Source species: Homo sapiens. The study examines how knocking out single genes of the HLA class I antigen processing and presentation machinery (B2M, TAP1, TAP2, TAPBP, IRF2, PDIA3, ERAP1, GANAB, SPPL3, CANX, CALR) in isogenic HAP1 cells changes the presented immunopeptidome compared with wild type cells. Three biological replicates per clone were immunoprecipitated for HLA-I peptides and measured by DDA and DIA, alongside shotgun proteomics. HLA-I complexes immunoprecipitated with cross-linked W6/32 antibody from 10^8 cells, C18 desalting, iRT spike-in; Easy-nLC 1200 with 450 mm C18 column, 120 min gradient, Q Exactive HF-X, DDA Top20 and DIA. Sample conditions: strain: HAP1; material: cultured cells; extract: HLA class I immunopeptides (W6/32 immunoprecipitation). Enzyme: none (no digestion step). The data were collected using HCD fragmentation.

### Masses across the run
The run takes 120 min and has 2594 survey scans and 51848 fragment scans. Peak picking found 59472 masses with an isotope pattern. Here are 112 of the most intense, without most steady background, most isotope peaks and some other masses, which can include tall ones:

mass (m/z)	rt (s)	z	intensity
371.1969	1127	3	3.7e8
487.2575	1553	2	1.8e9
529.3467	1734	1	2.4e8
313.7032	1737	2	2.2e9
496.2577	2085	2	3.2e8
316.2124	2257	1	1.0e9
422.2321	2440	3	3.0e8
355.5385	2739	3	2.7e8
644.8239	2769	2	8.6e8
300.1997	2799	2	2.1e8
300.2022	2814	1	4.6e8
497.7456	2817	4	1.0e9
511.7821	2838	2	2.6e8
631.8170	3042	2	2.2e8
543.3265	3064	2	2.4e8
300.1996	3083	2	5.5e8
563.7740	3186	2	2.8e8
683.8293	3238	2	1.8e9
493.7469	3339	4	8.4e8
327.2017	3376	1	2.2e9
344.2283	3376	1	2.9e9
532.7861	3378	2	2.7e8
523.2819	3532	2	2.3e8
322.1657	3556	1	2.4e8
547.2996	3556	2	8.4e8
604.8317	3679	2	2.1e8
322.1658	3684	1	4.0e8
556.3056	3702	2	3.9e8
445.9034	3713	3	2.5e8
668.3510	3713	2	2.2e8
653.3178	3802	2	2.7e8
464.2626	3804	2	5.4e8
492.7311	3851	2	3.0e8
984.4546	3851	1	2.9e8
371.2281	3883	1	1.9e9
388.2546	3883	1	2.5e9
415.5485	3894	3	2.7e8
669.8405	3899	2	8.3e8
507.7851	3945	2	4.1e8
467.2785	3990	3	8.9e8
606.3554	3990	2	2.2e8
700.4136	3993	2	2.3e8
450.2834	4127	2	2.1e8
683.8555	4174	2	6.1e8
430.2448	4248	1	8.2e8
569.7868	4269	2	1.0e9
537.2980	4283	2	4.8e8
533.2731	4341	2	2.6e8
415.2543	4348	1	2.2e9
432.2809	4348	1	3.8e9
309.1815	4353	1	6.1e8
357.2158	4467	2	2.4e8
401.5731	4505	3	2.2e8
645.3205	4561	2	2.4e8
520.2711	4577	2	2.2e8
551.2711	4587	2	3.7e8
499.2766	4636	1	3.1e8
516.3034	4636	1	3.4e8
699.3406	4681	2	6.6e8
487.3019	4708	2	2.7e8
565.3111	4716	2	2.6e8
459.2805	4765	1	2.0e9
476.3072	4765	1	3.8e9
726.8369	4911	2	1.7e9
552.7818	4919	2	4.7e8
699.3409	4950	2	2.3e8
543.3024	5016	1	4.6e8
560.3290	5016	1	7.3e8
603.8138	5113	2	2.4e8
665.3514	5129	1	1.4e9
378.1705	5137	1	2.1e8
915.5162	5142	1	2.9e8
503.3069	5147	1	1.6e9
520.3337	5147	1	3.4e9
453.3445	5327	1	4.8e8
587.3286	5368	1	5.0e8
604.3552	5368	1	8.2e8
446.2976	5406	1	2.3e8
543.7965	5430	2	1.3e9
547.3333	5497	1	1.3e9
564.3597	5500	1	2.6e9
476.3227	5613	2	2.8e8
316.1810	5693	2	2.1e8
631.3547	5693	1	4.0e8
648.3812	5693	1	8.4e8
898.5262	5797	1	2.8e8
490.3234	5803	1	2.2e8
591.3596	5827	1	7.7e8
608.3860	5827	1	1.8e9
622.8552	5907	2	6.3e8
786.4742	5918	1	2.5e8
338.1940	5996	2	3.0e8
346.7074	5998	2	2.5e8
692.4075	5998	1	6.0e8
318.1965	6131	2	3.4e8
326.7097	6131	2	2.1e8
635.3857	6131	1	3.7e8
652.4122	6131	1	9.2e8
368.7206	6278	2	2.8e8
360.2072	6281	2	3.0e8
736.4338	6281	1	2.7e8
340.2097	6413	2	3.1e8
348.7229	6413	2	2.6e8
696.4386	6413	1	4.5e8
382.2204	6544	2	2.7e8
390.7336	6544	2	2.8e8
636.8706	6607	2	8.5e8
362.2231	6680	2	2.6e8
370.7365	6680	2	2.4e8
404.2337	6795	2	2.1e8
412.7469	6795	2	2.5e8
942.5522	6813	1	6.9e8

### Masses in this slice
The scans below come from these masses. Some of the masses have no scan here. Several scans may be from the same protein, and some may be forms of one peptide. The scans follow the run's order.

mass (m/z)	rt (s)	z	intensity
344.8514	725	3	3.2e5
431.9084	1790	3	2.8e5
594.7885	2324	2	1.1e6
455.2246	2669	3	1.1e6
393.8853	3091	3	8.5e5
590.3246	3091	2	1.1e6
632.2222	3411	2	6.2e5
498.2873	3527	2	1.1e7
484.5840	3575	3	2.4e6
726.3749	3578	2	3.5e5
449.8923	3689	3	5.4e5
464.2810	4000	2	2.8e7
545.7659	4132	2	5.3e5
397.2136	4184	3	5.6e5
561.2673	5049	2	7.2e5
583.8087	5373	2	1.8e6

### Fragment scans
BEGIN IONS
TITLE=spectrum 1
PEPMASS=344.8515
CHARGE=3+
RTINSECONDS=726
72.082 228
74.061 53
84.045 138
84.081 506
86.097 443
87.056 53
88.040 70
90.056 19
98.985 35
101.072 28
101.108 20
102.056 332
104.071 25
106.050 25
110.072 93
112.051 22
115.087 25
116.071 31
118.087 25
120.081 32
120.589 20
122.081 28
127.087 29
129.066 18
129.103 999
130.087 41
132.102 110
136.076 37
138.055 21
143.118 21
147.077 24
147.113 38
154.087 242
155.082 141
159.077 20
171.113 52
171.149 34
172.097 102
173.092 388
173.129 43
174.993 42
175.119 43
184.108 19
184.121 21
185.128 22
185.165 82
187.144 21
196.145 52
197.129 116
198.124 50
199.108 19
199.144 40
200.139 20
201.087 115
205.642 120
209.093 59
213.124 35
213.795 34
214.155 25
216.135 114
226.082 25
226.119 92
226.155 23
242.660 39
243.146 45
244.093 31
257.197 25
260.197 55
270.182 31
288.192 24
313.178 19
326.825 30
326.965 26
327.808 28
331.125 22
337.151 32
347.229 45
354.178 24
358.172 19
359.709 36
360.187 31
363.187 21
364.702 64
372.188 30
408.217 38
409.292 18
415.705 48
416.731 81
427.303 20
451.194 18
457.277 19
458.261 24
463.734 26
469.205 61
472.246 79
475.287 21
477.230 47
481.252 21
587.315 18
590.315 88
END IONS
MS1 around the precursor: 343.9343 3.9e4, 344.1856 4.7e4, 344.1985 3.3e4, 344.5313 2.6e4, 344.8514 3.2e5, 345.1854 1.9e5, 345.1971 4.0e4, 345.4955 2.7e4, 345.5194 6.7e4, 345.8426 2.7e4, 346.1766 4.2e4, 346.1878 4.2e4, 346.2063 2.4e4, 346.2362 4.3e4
Proposed sequence: AENKDQSKL
Certainty: 99%
Other contenders: none in contention
Explained peaks: 132.102 [y1] | 260.197 [y2] | 347.229 [y3] | 475.287 [y4] | 590.315 [y5] | 359.709 [y6^2] | 416.731 [y7^2] | 481.252 [y8^2] | 201.087 [b2] | 457.277 [y4-18] | 458.261 [y4-17] | 408.217 [y7-17^2] | 472.246 [y8-18^2] | 173.092 [a2] | 331.125 [int(DQS)] | 354.178 [int(ENK-18)] | 358.172 [int(NKD)] | 372.188 [int(ENK)] | 84.045 [immonium E-18] | 84.081 [immonium K-17] | 86.097 [immonium L/I] | 87.056 [immonium N] | 88.040 [immonium D] | 101.072 [immonium Q] | 101.108 [immonium K] | 102.056 [immonium E]

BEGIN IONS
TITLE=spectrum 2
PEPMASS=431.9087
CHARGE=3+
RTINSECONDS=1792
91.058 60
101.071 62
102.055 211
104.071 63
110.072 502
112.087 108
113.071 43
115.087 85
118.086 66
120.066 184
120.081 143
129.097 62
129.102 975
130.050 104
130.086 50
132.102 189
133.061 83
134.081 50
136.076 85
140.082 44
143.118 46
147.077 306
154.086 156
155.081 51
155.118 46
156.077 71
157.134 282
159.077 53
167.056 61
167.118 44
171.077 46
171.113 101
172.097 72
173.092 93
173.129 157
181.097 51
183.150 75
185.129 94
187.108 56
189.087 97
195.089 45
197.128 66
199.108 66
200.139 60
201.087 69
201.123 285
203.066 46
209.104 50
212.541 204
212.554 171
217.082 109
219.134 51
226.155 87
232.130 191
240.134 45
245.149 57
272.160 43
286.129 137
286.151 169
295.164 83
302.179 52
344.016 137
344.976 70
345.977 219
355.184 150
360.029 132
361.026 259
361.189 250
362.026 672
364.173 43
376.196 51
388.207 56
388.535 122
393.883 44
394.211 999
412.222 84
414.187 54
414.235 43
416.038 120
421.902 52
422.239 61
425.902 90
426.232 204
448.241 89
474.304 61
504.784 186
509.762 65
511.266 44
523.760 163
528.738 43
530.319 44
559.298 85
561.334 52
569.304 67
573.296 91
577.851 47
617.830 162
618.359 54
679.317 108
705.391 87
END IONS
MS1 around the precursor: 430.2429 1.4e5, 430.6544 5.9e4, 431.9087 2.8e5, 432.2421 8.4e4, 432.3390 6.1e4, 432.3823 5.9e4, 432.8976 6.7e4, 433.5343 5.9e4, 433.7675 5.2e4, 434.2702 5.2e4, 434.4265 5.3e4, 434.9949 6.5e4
Proposed sequence: REFRSGSSRVL
Certainty: 90%
Other contenders: none in contention
Explained peaks: 132.102 [y1] | 474.304 [y4] | 561.334 [y5] | 618.359 [y6] | 705.391 [y7] | 504.784 [y9^2] | 569.304 [y10^2] | 286.151 [b2] | 295.164 [b4^2] | 523.760 [b9-17^2] | 573.296 [b10-17^2] | 425.902 [p-18^3] | 426.232 [p-17^3] | 102.055 [immonium E] | 112.087 [immonium R-17] | 120.081 [immonium F]

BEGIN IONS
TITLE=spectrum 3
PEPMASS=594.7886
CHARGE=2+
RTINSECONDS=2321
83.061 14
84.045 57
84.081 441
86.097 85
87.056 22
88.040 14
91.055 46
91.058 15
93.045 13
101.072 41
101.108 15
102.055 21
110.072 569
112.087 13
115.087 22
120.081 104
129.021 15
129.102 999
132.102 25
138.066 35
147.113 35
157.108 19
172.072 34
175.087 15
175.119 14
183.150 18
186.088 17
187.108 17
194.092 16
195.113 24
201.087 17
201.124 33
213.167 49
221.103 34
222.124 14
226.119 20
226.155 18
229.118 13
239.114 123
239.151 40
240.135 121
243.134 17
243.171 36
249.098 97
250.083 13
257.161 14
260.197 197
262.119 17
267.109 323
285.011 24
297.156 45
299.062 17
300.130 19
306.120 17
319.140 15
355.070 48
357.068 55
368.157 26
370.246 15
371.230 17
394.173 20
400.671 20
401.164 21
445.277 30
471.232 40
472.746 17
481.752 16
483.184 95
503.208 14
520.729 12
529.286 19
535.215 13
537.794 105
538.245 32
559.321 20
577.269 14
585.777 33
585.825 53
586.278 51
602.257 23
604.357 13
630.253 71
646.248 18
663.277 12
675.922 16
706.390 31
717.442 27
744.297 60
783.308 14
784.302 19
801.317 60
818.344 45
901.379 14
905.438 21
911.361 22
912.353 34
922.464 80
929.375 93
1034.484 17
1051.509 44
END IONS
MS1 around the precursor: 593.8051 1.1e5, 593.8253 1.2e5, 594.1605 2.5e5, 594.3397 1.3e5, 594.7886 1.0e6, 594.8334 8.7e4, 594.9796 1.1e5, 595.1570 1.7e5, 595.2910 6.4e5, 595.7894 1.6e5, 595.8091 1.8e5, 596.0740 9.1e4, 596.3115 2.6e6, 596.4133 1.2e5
Proposed sequence: HETDFNGQKL
Certainty: 99%
Other contenders: none in contention
Explained peaks: 132.102 [y1] | 260.197 [y2] | 445.277 [y4] | 559.321 [y5] | 706.390 [y6] | 922.464 [y8] | 1051.509 [y9] | 267.109 [b2] | 368.157 [b3] | 483.184 [b4] | 630.253 [b5] | 744.297 [b6] | 801.317 [b7] | 401.164 [b7^2] | 929.375 [b8] | 243.171 [y2-17] | 370.246 [y3-18] | 371.230 [y3-17] | 905.438 [y8-17] | 1034.484 [y9-17] | 249.098 [b2-18] | 783.308 [b7-18] | 911.361 [b8-18] | 912.353 [b8-17] | 520.729 [b9-17^2] | 239.114 [a2] | 602.257 [a5] | 901.379 [a8] | 585.777 [p-18^2] | 586.278 [p-17^2] | 172.072 [int(NG)] | 186.088 [int(GQ)] | 257.161 [int(QK)] | 262.119 [int(FN)] | 300.130 [int(NGQ)] | 319.140 [int(FNG)] | 84.045 [immonium E-18] | 84.081 [immonium K-17] | 86.097 [immonium L/I] | 87.056 [immonium N] | 88.040 [immonium D] | 101.072 [immonium Q] | 101.108 [immonium K] | 102.055 [immonium E] | 110.072 [immonium H] | 120.081 [immonium F]

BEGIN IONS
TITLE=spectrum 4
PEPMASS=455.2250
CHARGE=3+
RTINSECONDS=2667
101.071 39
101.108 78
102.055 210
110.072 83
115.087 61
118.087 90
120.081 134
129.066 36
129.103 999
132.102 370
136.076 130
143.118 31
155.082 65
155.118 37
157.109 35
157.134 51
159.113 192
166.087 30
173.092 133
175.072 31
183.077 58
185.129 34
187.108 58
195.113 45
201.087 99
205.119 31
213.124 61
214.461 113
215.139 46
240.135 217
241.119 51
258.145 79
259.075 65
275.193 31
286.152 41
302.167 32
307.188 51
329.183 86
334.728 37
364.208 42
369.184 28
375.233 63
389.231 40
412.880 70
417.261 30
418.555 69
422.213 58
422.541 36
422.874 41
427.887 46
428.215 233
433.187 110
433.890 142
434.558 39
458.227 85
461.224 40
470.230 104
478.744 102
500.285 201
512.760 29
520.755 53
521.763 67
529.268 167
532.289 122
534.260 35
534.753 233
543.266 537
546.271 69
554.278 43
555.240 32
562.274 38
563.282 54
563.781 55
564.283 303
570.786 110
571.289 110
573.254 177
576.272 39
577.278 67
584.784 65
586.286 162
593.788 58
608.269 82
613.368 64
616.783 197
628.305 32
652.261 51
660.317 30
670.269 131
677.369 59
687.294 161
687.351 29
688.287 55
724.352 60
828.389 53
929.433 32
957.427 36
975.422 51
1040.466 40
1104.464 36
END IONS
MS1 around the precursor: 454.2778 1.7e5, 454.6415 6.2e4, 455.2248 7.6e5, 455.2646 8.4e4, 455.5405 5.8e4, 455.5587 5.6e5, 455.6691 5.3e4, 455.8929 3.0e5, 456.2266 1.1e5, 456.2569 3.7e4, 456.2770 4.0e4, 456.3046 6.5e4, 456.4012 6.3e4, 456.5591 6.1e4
Proposed sequence: KEAEDNIREM(ox)L
Certainty: 99%
Other contenders: none in contention
Explained peaks: 132.102 [y1] | 564.283 [y4] | 677.369 [y5] | 258.145 [b2] | 329.183 [b3] | 458.227 [b4] | 573.254 [b5] | 687.294 [b6] | 478.744 [b8^2] | 543.266 [b9^2] | 616.783 [b10^2] | 215.139 [y2-64] | 500.285 [y4-64] | 546.271 [y4-18] | 613.368 [y5-64] | 240.135 [b2-18] | 241.119 [b2-17] | 555.240 [b5-18] | 670.269 [b6-17] | 470.230 [b8-17^2] | 534.260 [b9-18^2] | 534.753 [b9-17^2] | 608.269 [b10-17^2] | 101.108 [a1] | 433.890 [p-64^3] | 433.187 [int(REM(ox))] | 102.055 [immonium E]

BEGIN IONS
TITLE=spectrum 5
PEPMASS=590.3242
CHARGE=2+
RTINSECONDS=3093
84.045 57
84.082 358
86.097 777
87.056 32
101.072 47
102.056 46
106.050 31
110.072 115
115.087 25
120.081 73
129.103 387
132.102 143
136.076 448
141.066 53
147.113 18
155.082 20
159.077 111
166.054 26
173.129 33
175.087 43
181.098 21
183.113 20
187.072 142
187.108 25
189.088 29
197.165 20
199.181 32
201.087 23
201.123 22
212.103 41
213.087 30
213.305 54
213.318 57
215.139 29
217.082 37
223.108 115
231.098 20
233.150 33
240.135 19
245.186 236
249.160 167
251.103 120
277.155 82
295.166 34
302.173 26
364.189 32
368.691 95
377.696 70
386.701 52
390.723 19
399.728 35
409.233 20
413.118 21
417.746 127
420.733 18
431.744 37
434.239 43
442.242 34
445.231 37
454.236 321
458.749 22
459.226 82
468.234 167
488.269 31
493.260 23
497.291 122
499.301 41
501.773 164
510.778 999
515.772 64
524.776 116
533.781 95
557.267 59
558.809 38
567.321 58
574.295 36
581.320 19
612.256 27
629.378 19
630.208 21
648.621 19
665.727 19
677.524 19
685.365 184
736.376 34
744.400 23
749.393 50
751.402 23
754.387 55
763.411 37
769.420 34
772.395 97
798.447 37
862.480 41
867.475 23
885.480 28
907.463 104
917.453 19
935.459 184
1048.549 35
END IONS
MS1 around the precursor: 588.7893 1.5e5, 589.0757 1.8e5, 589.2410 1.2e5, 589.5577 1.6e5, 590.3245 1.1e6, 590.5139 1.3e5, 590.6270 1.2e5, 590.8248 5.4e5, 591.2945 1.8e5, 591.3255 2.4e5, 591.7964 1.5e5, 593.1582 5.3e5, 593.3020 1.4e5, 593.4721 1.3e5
Proposed sequence: GEVRDKSYLL
Certainty: 99%
Other contenders: none in contention
Explained peaks: 132.102 [y1] | 245.186 [y2] | 497.291 [y8^2] | 187.072 [b2] | 442.242 [b4] | 557.267 [b5] | 685.365 [b6] | 772.395 [b7] | 386.701 [b7^2] | 935.459 [b8] | 468.234 [b8^2] | 1048.549 [b9] | 524.776 [b9^2] | 754.387 [b7-18] | 377.696 [b7-18^2] | 917.453 [b8-18] | 459.226 [b8-18^2] | 515.772 [b9-18^2] | 159.077 [a2] | 744.400 [a7] | 907.463 [a8] | 581.320 [p-18^2] | 364.189 [int(SYL)] | 499.301 [int(VRDK)] | 84.045 [immonium E-18] | 84.082 [immonium K-17] | 86.097 [immonium L/I] | 102.056 [immonium E] | 136.076 [immonium Y]

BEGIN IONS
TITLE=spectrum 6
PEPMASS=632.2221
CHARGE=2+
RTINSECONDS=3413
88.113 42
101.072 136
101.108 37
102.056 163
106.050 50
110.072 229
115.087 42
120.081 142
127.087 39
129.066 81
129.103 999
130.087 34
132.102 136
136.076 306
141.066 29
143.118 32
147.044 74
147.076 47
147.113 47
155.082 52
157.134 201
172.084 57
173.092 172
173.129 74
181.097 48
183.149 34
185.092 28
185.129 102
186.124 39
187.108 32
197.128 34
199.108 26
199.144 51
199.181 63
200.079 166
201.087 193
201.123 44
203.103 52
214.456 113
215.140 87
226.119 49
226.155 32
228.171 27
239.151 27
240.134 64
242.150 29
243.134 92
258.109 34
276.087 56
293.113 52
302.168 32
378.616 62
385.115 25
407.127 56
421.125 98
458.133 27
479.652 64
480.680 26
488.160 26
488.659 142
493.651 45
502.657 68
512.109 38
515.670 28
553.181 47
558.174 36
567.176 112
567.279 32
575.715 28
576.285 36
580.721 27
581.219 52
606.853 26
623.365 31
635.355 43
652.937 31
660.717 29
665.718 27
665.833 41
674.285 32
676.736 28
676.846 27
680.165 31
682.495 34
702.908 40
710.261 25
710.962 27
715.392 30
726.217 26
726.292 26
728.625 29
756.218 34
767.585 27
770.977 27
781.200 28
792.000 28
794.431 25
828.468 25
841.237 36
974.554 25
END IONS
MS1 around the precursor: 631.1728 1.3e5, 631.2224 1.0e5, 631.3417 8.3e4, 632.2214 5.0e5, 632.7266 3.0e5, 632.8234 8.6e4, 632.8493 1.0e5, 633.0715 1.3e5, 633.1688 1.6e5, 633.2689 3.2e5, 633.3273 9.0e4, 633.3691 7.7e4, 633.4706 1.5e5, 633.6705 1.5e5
Proposed sequence: unknown

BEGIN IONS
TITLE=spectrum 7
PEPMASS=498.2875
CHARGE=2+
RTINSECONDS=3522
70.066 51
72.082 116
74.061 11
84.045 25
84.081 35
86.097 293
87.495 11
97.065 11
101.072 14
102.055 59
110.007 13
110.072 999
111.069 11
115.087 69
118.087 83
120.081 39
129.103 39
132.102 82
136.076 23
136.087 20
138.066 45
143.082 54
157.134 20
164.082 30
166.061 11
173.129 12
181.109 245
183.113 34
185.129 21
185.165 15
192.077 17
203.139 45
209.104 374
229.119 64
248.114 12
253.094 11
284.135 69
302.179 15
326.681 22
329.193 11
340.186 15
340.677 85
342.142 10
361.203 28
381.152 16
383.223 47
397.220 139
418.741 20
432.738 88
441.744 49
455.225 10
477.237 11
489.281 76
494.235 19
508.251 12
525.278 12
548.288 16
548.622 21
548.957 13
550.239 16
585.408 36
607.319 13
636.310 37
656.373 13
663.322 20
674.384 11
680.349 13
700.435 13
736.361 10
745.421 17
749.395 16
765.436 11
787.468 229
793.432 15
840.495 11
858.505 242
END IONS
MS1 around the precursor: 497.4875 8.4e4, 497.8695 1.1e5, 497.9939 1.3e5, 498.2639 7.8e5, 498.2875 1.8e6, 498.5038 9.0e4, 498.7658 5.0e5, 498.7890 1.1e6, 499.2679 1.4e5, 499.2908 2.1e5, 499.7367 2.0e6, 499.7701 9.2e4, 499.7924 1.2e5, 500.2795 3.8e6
Proposed sequence: HASDRIIAL
Certainty: 99%
Other contenders: none in contention
Explained peaks: 132.102 [y1] | 203.139 [y2] | 585.408 [y5] | 700.435 [y6] | 787.468 [y7] | 858.505 [y8] | 209.104 [b2] | 284.135 [b5^2] | 680.349 [b6] | 340.677 [b6^2] | 793.432 [b7] | 397.220 [b7^2] | 432.738 [b8^2] | 185.129 [y2-18] | 840.495 [y8-18] | 550.239 [b5-17] | 663.322 [b6-17] | 181.109 [a2] | 765.436 [a7] | 489.281 [p-18^2] | 86.097 [immonium L/I] | 110.072 [immonium H]

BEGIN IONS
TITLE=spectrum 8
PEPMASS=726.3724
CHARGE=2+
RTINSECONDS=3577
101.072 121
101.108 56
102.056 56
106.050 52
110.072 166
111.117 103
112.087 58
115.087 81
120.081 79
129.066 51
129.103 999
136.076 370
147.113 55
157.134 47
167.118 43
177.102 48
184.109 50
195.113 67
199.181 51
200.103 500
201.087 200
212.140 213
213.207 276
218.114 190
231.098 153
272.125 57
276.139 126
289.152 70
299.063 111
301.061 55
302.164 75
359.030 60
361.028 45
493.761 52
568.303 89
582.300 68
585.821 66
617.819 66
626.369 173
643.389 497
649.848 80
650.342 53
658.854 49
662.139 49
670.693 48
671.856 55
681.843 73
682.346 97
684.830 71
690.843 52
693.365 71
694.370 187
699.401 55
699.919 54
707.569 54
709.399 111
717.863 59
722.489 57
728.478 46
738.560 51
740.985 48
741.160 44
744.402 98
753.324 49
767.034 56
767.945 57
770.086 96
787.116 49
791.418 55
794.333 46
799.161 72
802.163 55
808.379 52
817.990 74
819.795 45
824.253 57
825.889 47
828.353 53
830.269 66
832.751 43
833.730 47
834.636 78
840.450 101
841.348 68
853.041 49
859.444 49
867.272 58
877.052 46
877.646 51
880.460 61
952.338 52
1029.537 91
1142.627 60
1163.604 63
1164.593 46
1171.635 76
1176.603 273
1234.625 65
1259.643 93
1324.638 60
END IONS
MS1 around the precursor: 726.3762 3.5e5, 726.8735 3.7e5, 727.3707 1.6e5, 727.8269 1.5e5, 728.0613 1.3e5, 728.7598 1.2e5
Proposed sequence: KM(ox)FGIDRDAIAQA
Certainty: 99%
Other contenders: none in contention
Explained peaks: 218.114 [y2] | 289.152 [y3] | 744.402 [y7] | 1029.537 [y10] | 1176.603 [y11] | 276.139 [b2] | 582.300 [b10^2] | 1234.625 [b11] | 617.819 [b11^2] | 681.843 [b12^2] | 200.103 [y2-18] | 201.087 [y2-17] | 272.125 [y3-17] | 1259.643 [y12-64] | 212.140 [b2-64] | 101.108 [a1] | 694.370 [p-64^2] | 717.863 [p-17^2] | 101.072 [immonium Q] | 112.087 [immonium R-17] | 120.081 [immonium F] | 682.346 [b12^2 iso1]

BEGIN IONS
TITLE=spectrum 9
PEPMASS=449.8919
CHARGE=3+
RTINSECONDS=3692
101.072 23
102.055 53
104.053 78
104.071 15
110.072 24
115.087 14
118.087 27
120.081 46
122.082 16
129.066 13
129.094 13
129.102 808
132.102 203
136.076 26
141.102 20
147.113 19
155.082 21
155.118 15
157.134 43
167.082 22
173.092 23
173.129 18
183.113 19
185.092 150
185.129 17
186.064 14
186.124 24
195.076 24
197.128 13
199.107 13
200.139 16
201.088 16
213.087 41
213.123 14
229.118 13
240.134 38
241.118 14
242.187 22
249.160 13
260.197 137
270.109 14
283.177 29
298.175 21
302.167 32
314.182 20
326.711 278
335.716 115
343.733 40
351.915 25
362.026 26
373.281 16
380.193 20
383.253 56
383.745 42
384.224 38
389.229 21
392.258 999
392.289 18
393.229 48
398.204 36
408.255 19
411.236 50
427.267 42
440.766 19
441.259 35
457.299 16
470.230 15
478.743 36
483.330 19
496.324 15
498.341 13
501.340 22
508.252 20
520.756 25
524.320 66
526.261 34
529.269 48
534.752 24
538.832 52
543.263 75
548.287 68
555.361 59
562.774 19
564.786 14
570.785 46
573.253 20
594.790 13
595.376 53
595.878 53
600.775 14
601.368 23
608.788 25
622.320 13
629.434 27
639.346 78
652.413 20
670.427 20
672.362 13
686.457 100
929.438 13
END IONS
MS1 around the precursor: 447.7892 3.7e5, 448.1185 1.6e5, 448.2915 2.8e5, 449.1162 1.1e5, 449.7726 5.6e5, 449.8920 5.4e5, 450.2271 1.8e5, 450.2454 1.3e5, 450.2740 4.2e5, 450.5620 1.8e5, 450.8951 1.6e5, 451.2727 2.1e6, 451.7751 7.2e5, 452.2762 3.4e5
Relative to scan 4, this peptide measures about 16.00 Da lighter. Recurring here: scan 4's b5, b8^2, b9^2 and y1. Moved by the same mass, divided by the ion's charge: scan 4's b10^2 to 608.788, y4 to 548.287.
Proposed sequence: KEAEDNIREML
Certainty: 90%
Other contenders: none in contention
Explained peaks: 132.102 [y1] | 548.287 [y4] | 573.253 [b5] | 478.743 [b8^2] | 543.263 [b9^2] | 608.788 [b10^2] | 240.134 [b2-18] | 241.118 [b2-17] | 470.230 [b8-17^2] | 534.752 [b9-17^2] | 102.055 [immonium E] | 104.053 [immonium M]

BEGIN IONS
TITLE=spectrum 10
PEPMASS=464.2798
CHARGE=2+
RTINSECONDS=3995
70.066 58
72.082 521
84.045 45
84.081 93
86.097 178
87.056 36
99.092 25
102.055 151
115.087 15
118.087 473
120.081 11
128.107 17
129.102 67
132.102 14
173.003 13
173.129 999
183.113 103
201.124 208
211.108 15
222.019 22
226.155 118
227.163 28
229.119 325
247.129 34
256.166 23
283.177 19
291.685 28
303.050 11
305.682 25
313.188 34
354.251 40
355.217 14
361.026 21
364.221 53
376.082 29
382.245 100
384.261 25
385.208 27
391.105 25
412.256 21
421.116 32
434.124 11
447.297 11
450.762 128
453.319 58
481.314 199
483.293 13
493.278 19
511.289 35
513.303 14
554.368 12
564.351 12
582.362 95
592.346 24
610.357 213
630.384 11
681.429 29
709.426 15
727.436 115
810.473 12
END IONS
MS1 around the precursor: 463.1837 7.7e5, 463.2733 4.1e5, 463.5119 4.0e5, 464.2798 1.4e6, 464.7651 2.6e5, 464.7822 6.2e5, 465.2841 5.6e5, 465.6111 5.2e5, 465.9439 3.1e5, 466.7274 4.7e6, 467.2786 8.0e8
Proposed sequence: SLPKGVVEV
Certainty: 99%
Other contenders: none in contention
Explained peaks: 118.087 [y1] | 247.129 [y2] | 630.384 [y6] | 727.436 [y7] | 364.221 [y7^2] | 201.124 [b2] | 483.293 [b5] | 582.362 [b6] | 291.685 [b6^2] | 681.429 [b7] | 810.473 [b8] | 229.119 [y2-18] | 709.426 [y7-18] | 355.217 [y7-18^2] | 183.113 [b2-18] | 564.351 [b6-18] | 173.129 [a2] | 554.368 [a6] | 226.155 [int(PK)] | 256.166 [int(GVV)] | 283.177 [int(PKG)] | 382.245 [int(PKGV)] | 384.261 [int(KGVV)] | 385.208 [int(GVVE)] | 481.314 [int(PKGVV)] | 610.357 [int(PKGVVE)] | 70.066 [immonium P] | 72.082 [immonium V] | 84.045 [immonium E-18] | 84.081 [immonium K-17] | 86.097 [immonium L/I] | 102.055 [immonium E]

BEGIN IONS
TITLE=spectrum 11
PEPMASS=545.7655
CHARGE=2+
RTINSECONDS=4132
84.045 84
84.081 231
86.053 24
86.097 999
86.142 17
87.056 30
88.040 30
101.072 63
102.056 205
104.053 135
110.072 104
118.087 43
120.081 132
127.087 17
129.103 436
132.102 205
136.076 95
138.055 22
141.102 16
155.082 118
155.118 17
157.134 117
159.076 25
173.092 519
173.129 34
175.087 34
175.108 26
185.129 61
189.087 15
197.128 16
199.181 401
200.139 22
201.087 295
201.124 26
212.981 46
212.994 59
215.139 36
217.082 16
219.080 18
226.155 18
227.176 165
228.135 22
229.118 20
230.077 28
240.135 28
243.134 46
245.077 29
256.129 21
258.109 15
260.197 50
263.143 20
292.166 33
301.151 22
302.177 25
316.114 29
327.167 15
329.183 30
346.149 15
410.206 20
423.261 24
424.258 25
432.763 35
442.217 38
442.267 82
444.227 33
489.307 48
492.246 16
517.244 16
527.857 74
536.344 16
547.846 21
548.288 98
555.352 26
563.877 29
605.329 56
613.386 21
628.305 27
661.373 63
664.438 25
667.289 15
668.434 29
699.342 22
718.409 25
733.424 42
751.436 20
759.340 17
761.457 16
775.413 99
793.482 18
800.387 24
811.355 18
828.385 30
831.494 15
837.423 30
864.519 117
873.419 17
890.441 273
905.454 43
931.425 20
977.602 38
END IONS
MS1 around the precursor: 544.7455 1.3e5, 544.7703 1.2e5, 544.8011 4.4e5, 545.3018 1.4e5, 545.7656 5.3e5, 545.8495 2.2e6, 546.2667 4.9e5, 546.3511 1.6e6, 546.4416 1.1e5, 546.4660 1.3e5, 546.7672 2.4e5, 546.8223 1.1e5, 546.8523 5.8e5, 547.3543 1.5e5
Against scan 9, the neutral mass is about 257.14 Da lighter. Recurring here: that scan's y1 and y4. Shifted by that mass: scan 9's b5 to 316.114 (b3 here).
Proposed sequence: AEDNIREML
Certainty: 99%
Other contenders: none in contention
Explained peaks: 132.102 [y1] | 263.143 [y2] | 548.288 [y4] | 661.373 [y5] | 775.413 [y6] | 890.441 [y7] | 201.087 [b2] | 316.114 [b3] | 699.342 [b6] | 828.385 [b7] | 873.419 [y7-17] | 811.355 [b7-17] | 173.092 [a2] | 800.387 [a7] | 84.045 [immonium E-18] | 86.097 [immonium L/I] | 87.056 [immonium N] | 88.040 [immonium D] | 102.056 [immonium E] | 104.053 [immonium M]
Probable second peptide in the scan: LLAEKIYKI (2+), giving 227.176 [b2] | 260.197 [y2] | 423.261 [y3] | 536.344 [y4] | 555.352 [b5] | 664.438 [y5] | 668.434 [b6] | 793.482 [y6] | 831.494 [b7] | 864.519 [y7] | 977.602 [y8]

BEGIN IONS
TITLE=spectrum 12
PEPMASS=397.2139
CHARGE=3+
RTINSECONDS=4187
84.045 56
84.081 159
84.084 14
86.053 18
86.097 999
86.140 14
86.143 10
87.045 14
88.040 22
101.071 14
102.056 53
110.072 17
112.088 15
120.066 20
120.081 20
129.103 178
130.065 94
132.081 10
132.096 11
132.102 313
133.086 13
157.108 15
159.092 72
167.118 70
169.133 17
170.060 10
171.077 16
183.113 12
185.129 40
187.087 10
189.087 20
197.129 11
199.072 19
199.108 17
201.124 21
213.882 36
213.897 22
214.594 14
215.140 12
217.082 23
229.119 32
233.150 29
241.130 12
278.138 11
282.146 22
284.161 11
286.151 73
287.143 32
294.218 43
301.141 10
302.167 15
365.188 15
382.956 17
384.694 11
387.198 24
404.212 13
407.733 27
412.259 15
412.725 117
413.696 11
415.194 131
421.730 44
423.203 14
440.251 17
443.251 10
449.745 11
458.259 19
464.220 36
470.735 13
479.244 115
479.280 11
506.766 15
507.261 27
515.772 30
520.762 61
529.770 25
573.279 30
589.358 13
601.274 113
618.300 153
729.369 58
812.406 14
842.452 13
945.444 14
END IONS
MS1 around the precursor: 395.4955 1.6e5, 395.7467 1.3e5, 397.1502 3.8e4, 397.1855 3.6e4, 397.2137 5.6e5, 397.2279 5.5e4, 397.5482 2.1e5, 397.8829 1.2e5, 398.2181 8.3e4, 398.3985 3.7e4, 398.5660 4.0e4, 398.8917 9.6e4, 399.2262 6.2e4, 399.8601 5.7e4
Proposed sequence: REEWKLDTL
Certainty: 99%
Other contenders: none in contention
Explained peaks: 132.102 [y1] | 233.150 [y2] | 589.358 [y5] | 302.167 [y7^3] | 286.151 [b2] | 415.194 [b3] | 601.274 [b4] | 301.141 [b4^2] | 729.369 [b5] | 365.188 [b5^2] | 842.452 [b6] | 421.730 [b6^2] | 479.244 [b7^2] | 529.770 [b8^2] | 215.140 [y2-18] | 443.251 [y4-18] | 412.725 [b6-18^2] | 470.735 [b7-17^2] | 520.762 [b8-18^2] | 387.198 [a3] | 573.279 [a4] | 189.087 [int(DT-28)] | 199.072 [int(DT-18)] | 201.124 [int(LD-28)] | 217.082 [int(DT)] | 229.119 [int(LD)] | 458.259 [int(KLDT)] | 84.045 [immonium E-18] | 84.081 [immonium K-17] | 86.097 [immonium L/I] | 88.040 [immonium D] | 102.056 [immonium E] | 112.088 [immonium R-17] | 159.092 [immonium W]

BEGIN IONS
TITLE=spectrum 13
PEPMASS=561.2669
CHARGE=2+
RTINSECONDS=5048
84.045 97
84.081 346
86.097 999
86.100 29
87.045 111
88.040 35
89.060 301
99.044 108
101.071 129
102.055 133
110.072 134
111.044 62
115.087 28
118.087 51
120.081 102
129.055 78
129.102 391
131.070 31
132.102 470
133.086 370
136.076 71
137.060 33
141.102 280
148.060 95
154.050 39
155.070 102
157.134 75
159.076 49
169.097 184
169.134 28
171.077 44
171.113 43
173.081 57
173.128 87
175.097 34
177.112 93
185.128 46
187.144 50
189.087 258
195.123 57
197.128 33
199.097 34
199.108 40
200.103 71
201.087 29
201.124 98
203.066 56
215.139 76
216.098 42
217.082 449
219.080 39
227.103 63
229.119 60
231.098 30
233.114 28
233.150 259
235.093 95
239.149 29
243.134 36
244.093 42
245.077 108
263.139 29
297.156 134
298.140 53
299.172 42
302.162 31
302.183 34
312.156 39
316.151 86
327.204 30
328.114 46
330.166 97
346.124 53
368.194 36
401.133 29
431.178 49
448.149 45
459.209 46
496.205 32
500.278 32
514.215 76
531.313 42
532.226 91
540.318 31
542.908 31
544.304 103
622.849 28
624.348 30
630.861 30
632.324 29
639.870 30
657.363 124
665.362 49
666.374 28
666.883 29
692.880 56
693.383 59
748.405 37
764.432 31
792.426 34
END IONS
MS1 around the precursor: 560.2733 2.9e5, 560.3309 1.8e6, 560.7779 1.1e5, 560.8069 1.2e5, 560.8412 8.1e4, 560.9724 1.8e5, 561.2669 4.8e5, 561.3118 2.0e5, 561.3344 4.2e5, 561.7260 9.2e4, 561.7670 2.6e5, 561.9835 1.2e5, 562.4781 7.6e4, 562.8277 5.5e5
Proposed sequence: SEISDIDETI
Certainty: 99%
Other contenders: none in contention
Explained peaks: 132.102 [y1] | 233.150 [y2] | 217.082 [b2] | 330.166 [b3] | 532.226 [b5] | 215.139 [y2-18] | 459.209 [y4-18] | 312.156 [b3-18] | 514.215 [b5-18] | 189.087 [a2] | 298.140 [int(ISD-18)] | 316.151 [int(ISD)] | 328.114 [int(DET-18)] | 346.124 [int(DET)] | 431.178 [int(SDID)] | 84.045 [immonium E-18] | 86.097 [immonium L/I] | 88.040 [immonium D] | 102.055 [immonium E]

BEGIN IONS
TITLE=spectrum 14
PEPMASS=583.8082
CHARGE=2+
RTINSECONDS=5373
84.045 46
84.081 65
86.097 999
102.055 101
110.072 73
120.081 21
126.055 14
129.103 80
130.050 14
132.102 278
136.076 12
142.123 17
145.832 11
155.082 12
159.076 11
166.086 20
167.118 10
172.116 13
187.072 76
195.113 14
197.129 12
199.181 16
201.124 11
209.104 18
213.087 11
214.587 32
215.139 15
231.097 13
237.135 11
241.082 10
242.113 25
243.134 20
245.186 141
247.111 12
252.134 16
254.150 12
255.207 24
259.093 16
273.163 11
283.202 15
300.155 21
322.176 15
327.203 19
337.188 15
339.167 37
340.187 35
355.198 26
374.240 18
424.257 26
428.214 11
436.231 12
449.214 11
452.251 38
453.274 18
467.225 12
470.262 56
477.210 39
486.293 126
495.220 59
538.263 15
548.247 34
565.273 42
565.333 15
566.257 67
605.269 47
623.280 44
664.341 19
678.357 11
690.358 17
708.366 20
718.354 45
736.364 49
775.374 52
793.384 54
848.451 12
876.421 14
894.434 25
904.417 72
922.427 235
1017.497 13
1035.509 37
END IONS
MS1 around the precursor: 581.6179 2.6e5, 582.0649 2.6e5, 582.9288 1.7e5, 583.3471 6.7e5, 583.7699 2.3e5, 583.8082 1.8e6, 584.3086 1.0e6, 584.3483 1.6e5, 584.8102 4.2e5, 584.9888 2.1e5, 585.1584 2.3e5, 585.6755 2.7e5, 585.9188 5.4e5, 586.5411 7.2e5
Proposed sequence: EEVHAGLGELL
Certainty: 99%
Other contenders: none in contention
Explained peaks: 132.102 [y1] | 245.186 [y2] | 259.093 [b2] | 495.220 [b4] | 566.257 [b5] | 623.280 [b6] | 736.364 [b7] | 793.384 [b8] | 922.427 [b9] | 1035.509 [b10] | 241.082 [b2-18] | 477.210 [b4-18] | 548.247 [b5-18] | 605.269 [b6-18] | 718.354 [b7-18] | 775.374 [b8-18] | 904.417 [b9-18] | 1017.497 [b10-18] | 102.055 [a1] | 231.097 [a2] | 467.225 [a4] | 538.263 [a5] | 708.366 [a7] | 894.434 [a9] | 159.076 [int(GE-28)] | 187.072 [int(GE)] | 209.104 [int(HA)] | 215.139 [int(EL-28)] | 237.135 [int(VH)] | 243.134 [int(EL)] | 300.155 [int(LGE)] | 84.045 [immonium E-18] | 86.097 [immonium L/I] | 110.072 [immonium H]

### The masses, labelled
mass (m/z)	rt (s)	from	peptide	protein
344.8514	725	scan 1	AENKDQSKL	BDP1
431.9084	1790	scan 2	REFRSGSSRVL	EIF4A1 (or a close relative)
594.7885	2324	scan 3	HETDFNGQKL	RCAN3
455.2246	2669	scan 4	KEAEDNIREM(ox)L	PFDN1
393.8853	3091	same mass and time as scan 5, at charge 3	GEVRDKSYLL	RCAN3
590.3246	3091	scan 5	GEVRDKSYLL	RCAN3
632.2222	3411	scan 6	not assigned	-
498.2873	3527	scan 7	HASDRIIAL	TKT
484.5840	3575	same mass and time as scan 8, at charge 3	KM(ox)FGIDRDAIAQA	TKT
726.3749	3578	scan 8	KM(ox)FGIDRDAIAQA	TKT
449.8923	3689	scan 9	KEAEDNIREML	PFDN1
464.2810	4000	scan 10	SLPKGVVEV	SERPINH1
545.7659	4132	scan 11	AEDNIREML	PFDN1
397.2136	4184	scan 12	REEWKLDTL	EIF4A1 (or a close relative)
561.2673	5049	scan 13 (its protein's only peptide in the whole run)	SEISDIDETI	TSPYL2 (rests on one peptide)
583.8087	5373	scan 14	EEVHAGLGELL	SERPINH1

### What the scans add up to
- Scans 2 and 12: 2 peptides of Eukaryotic initiation factor 4A-I (EIF4A1, P60842). These scans cover residues 255-263 and 316-326 of its 406 residues. Each could also come from a close relative.
- Scans 3 and 5: 2 peptides of Calcipressin-3 (RCAN3, Q9UKA8). These scans cover residues 108-117 and 128-137 of its 241 residues.
- Scans 4, 9 and 11: 2 peptides of Prefoldin subunit 1 (PFDN1, O60925). These scans cover residues 106-116 of its 122 residues.
- Scans 7 and 8: 2 peptides of Transketolase (TKT, P29401). These scans cover residues 330-338 and 603-615 of its 623 residues.
- Scans 10 and 14: 2 peptides of Serpin H1 (SERPINH1, P50454). These scans cover residues 105-115 and 305-313 of its 418 residues.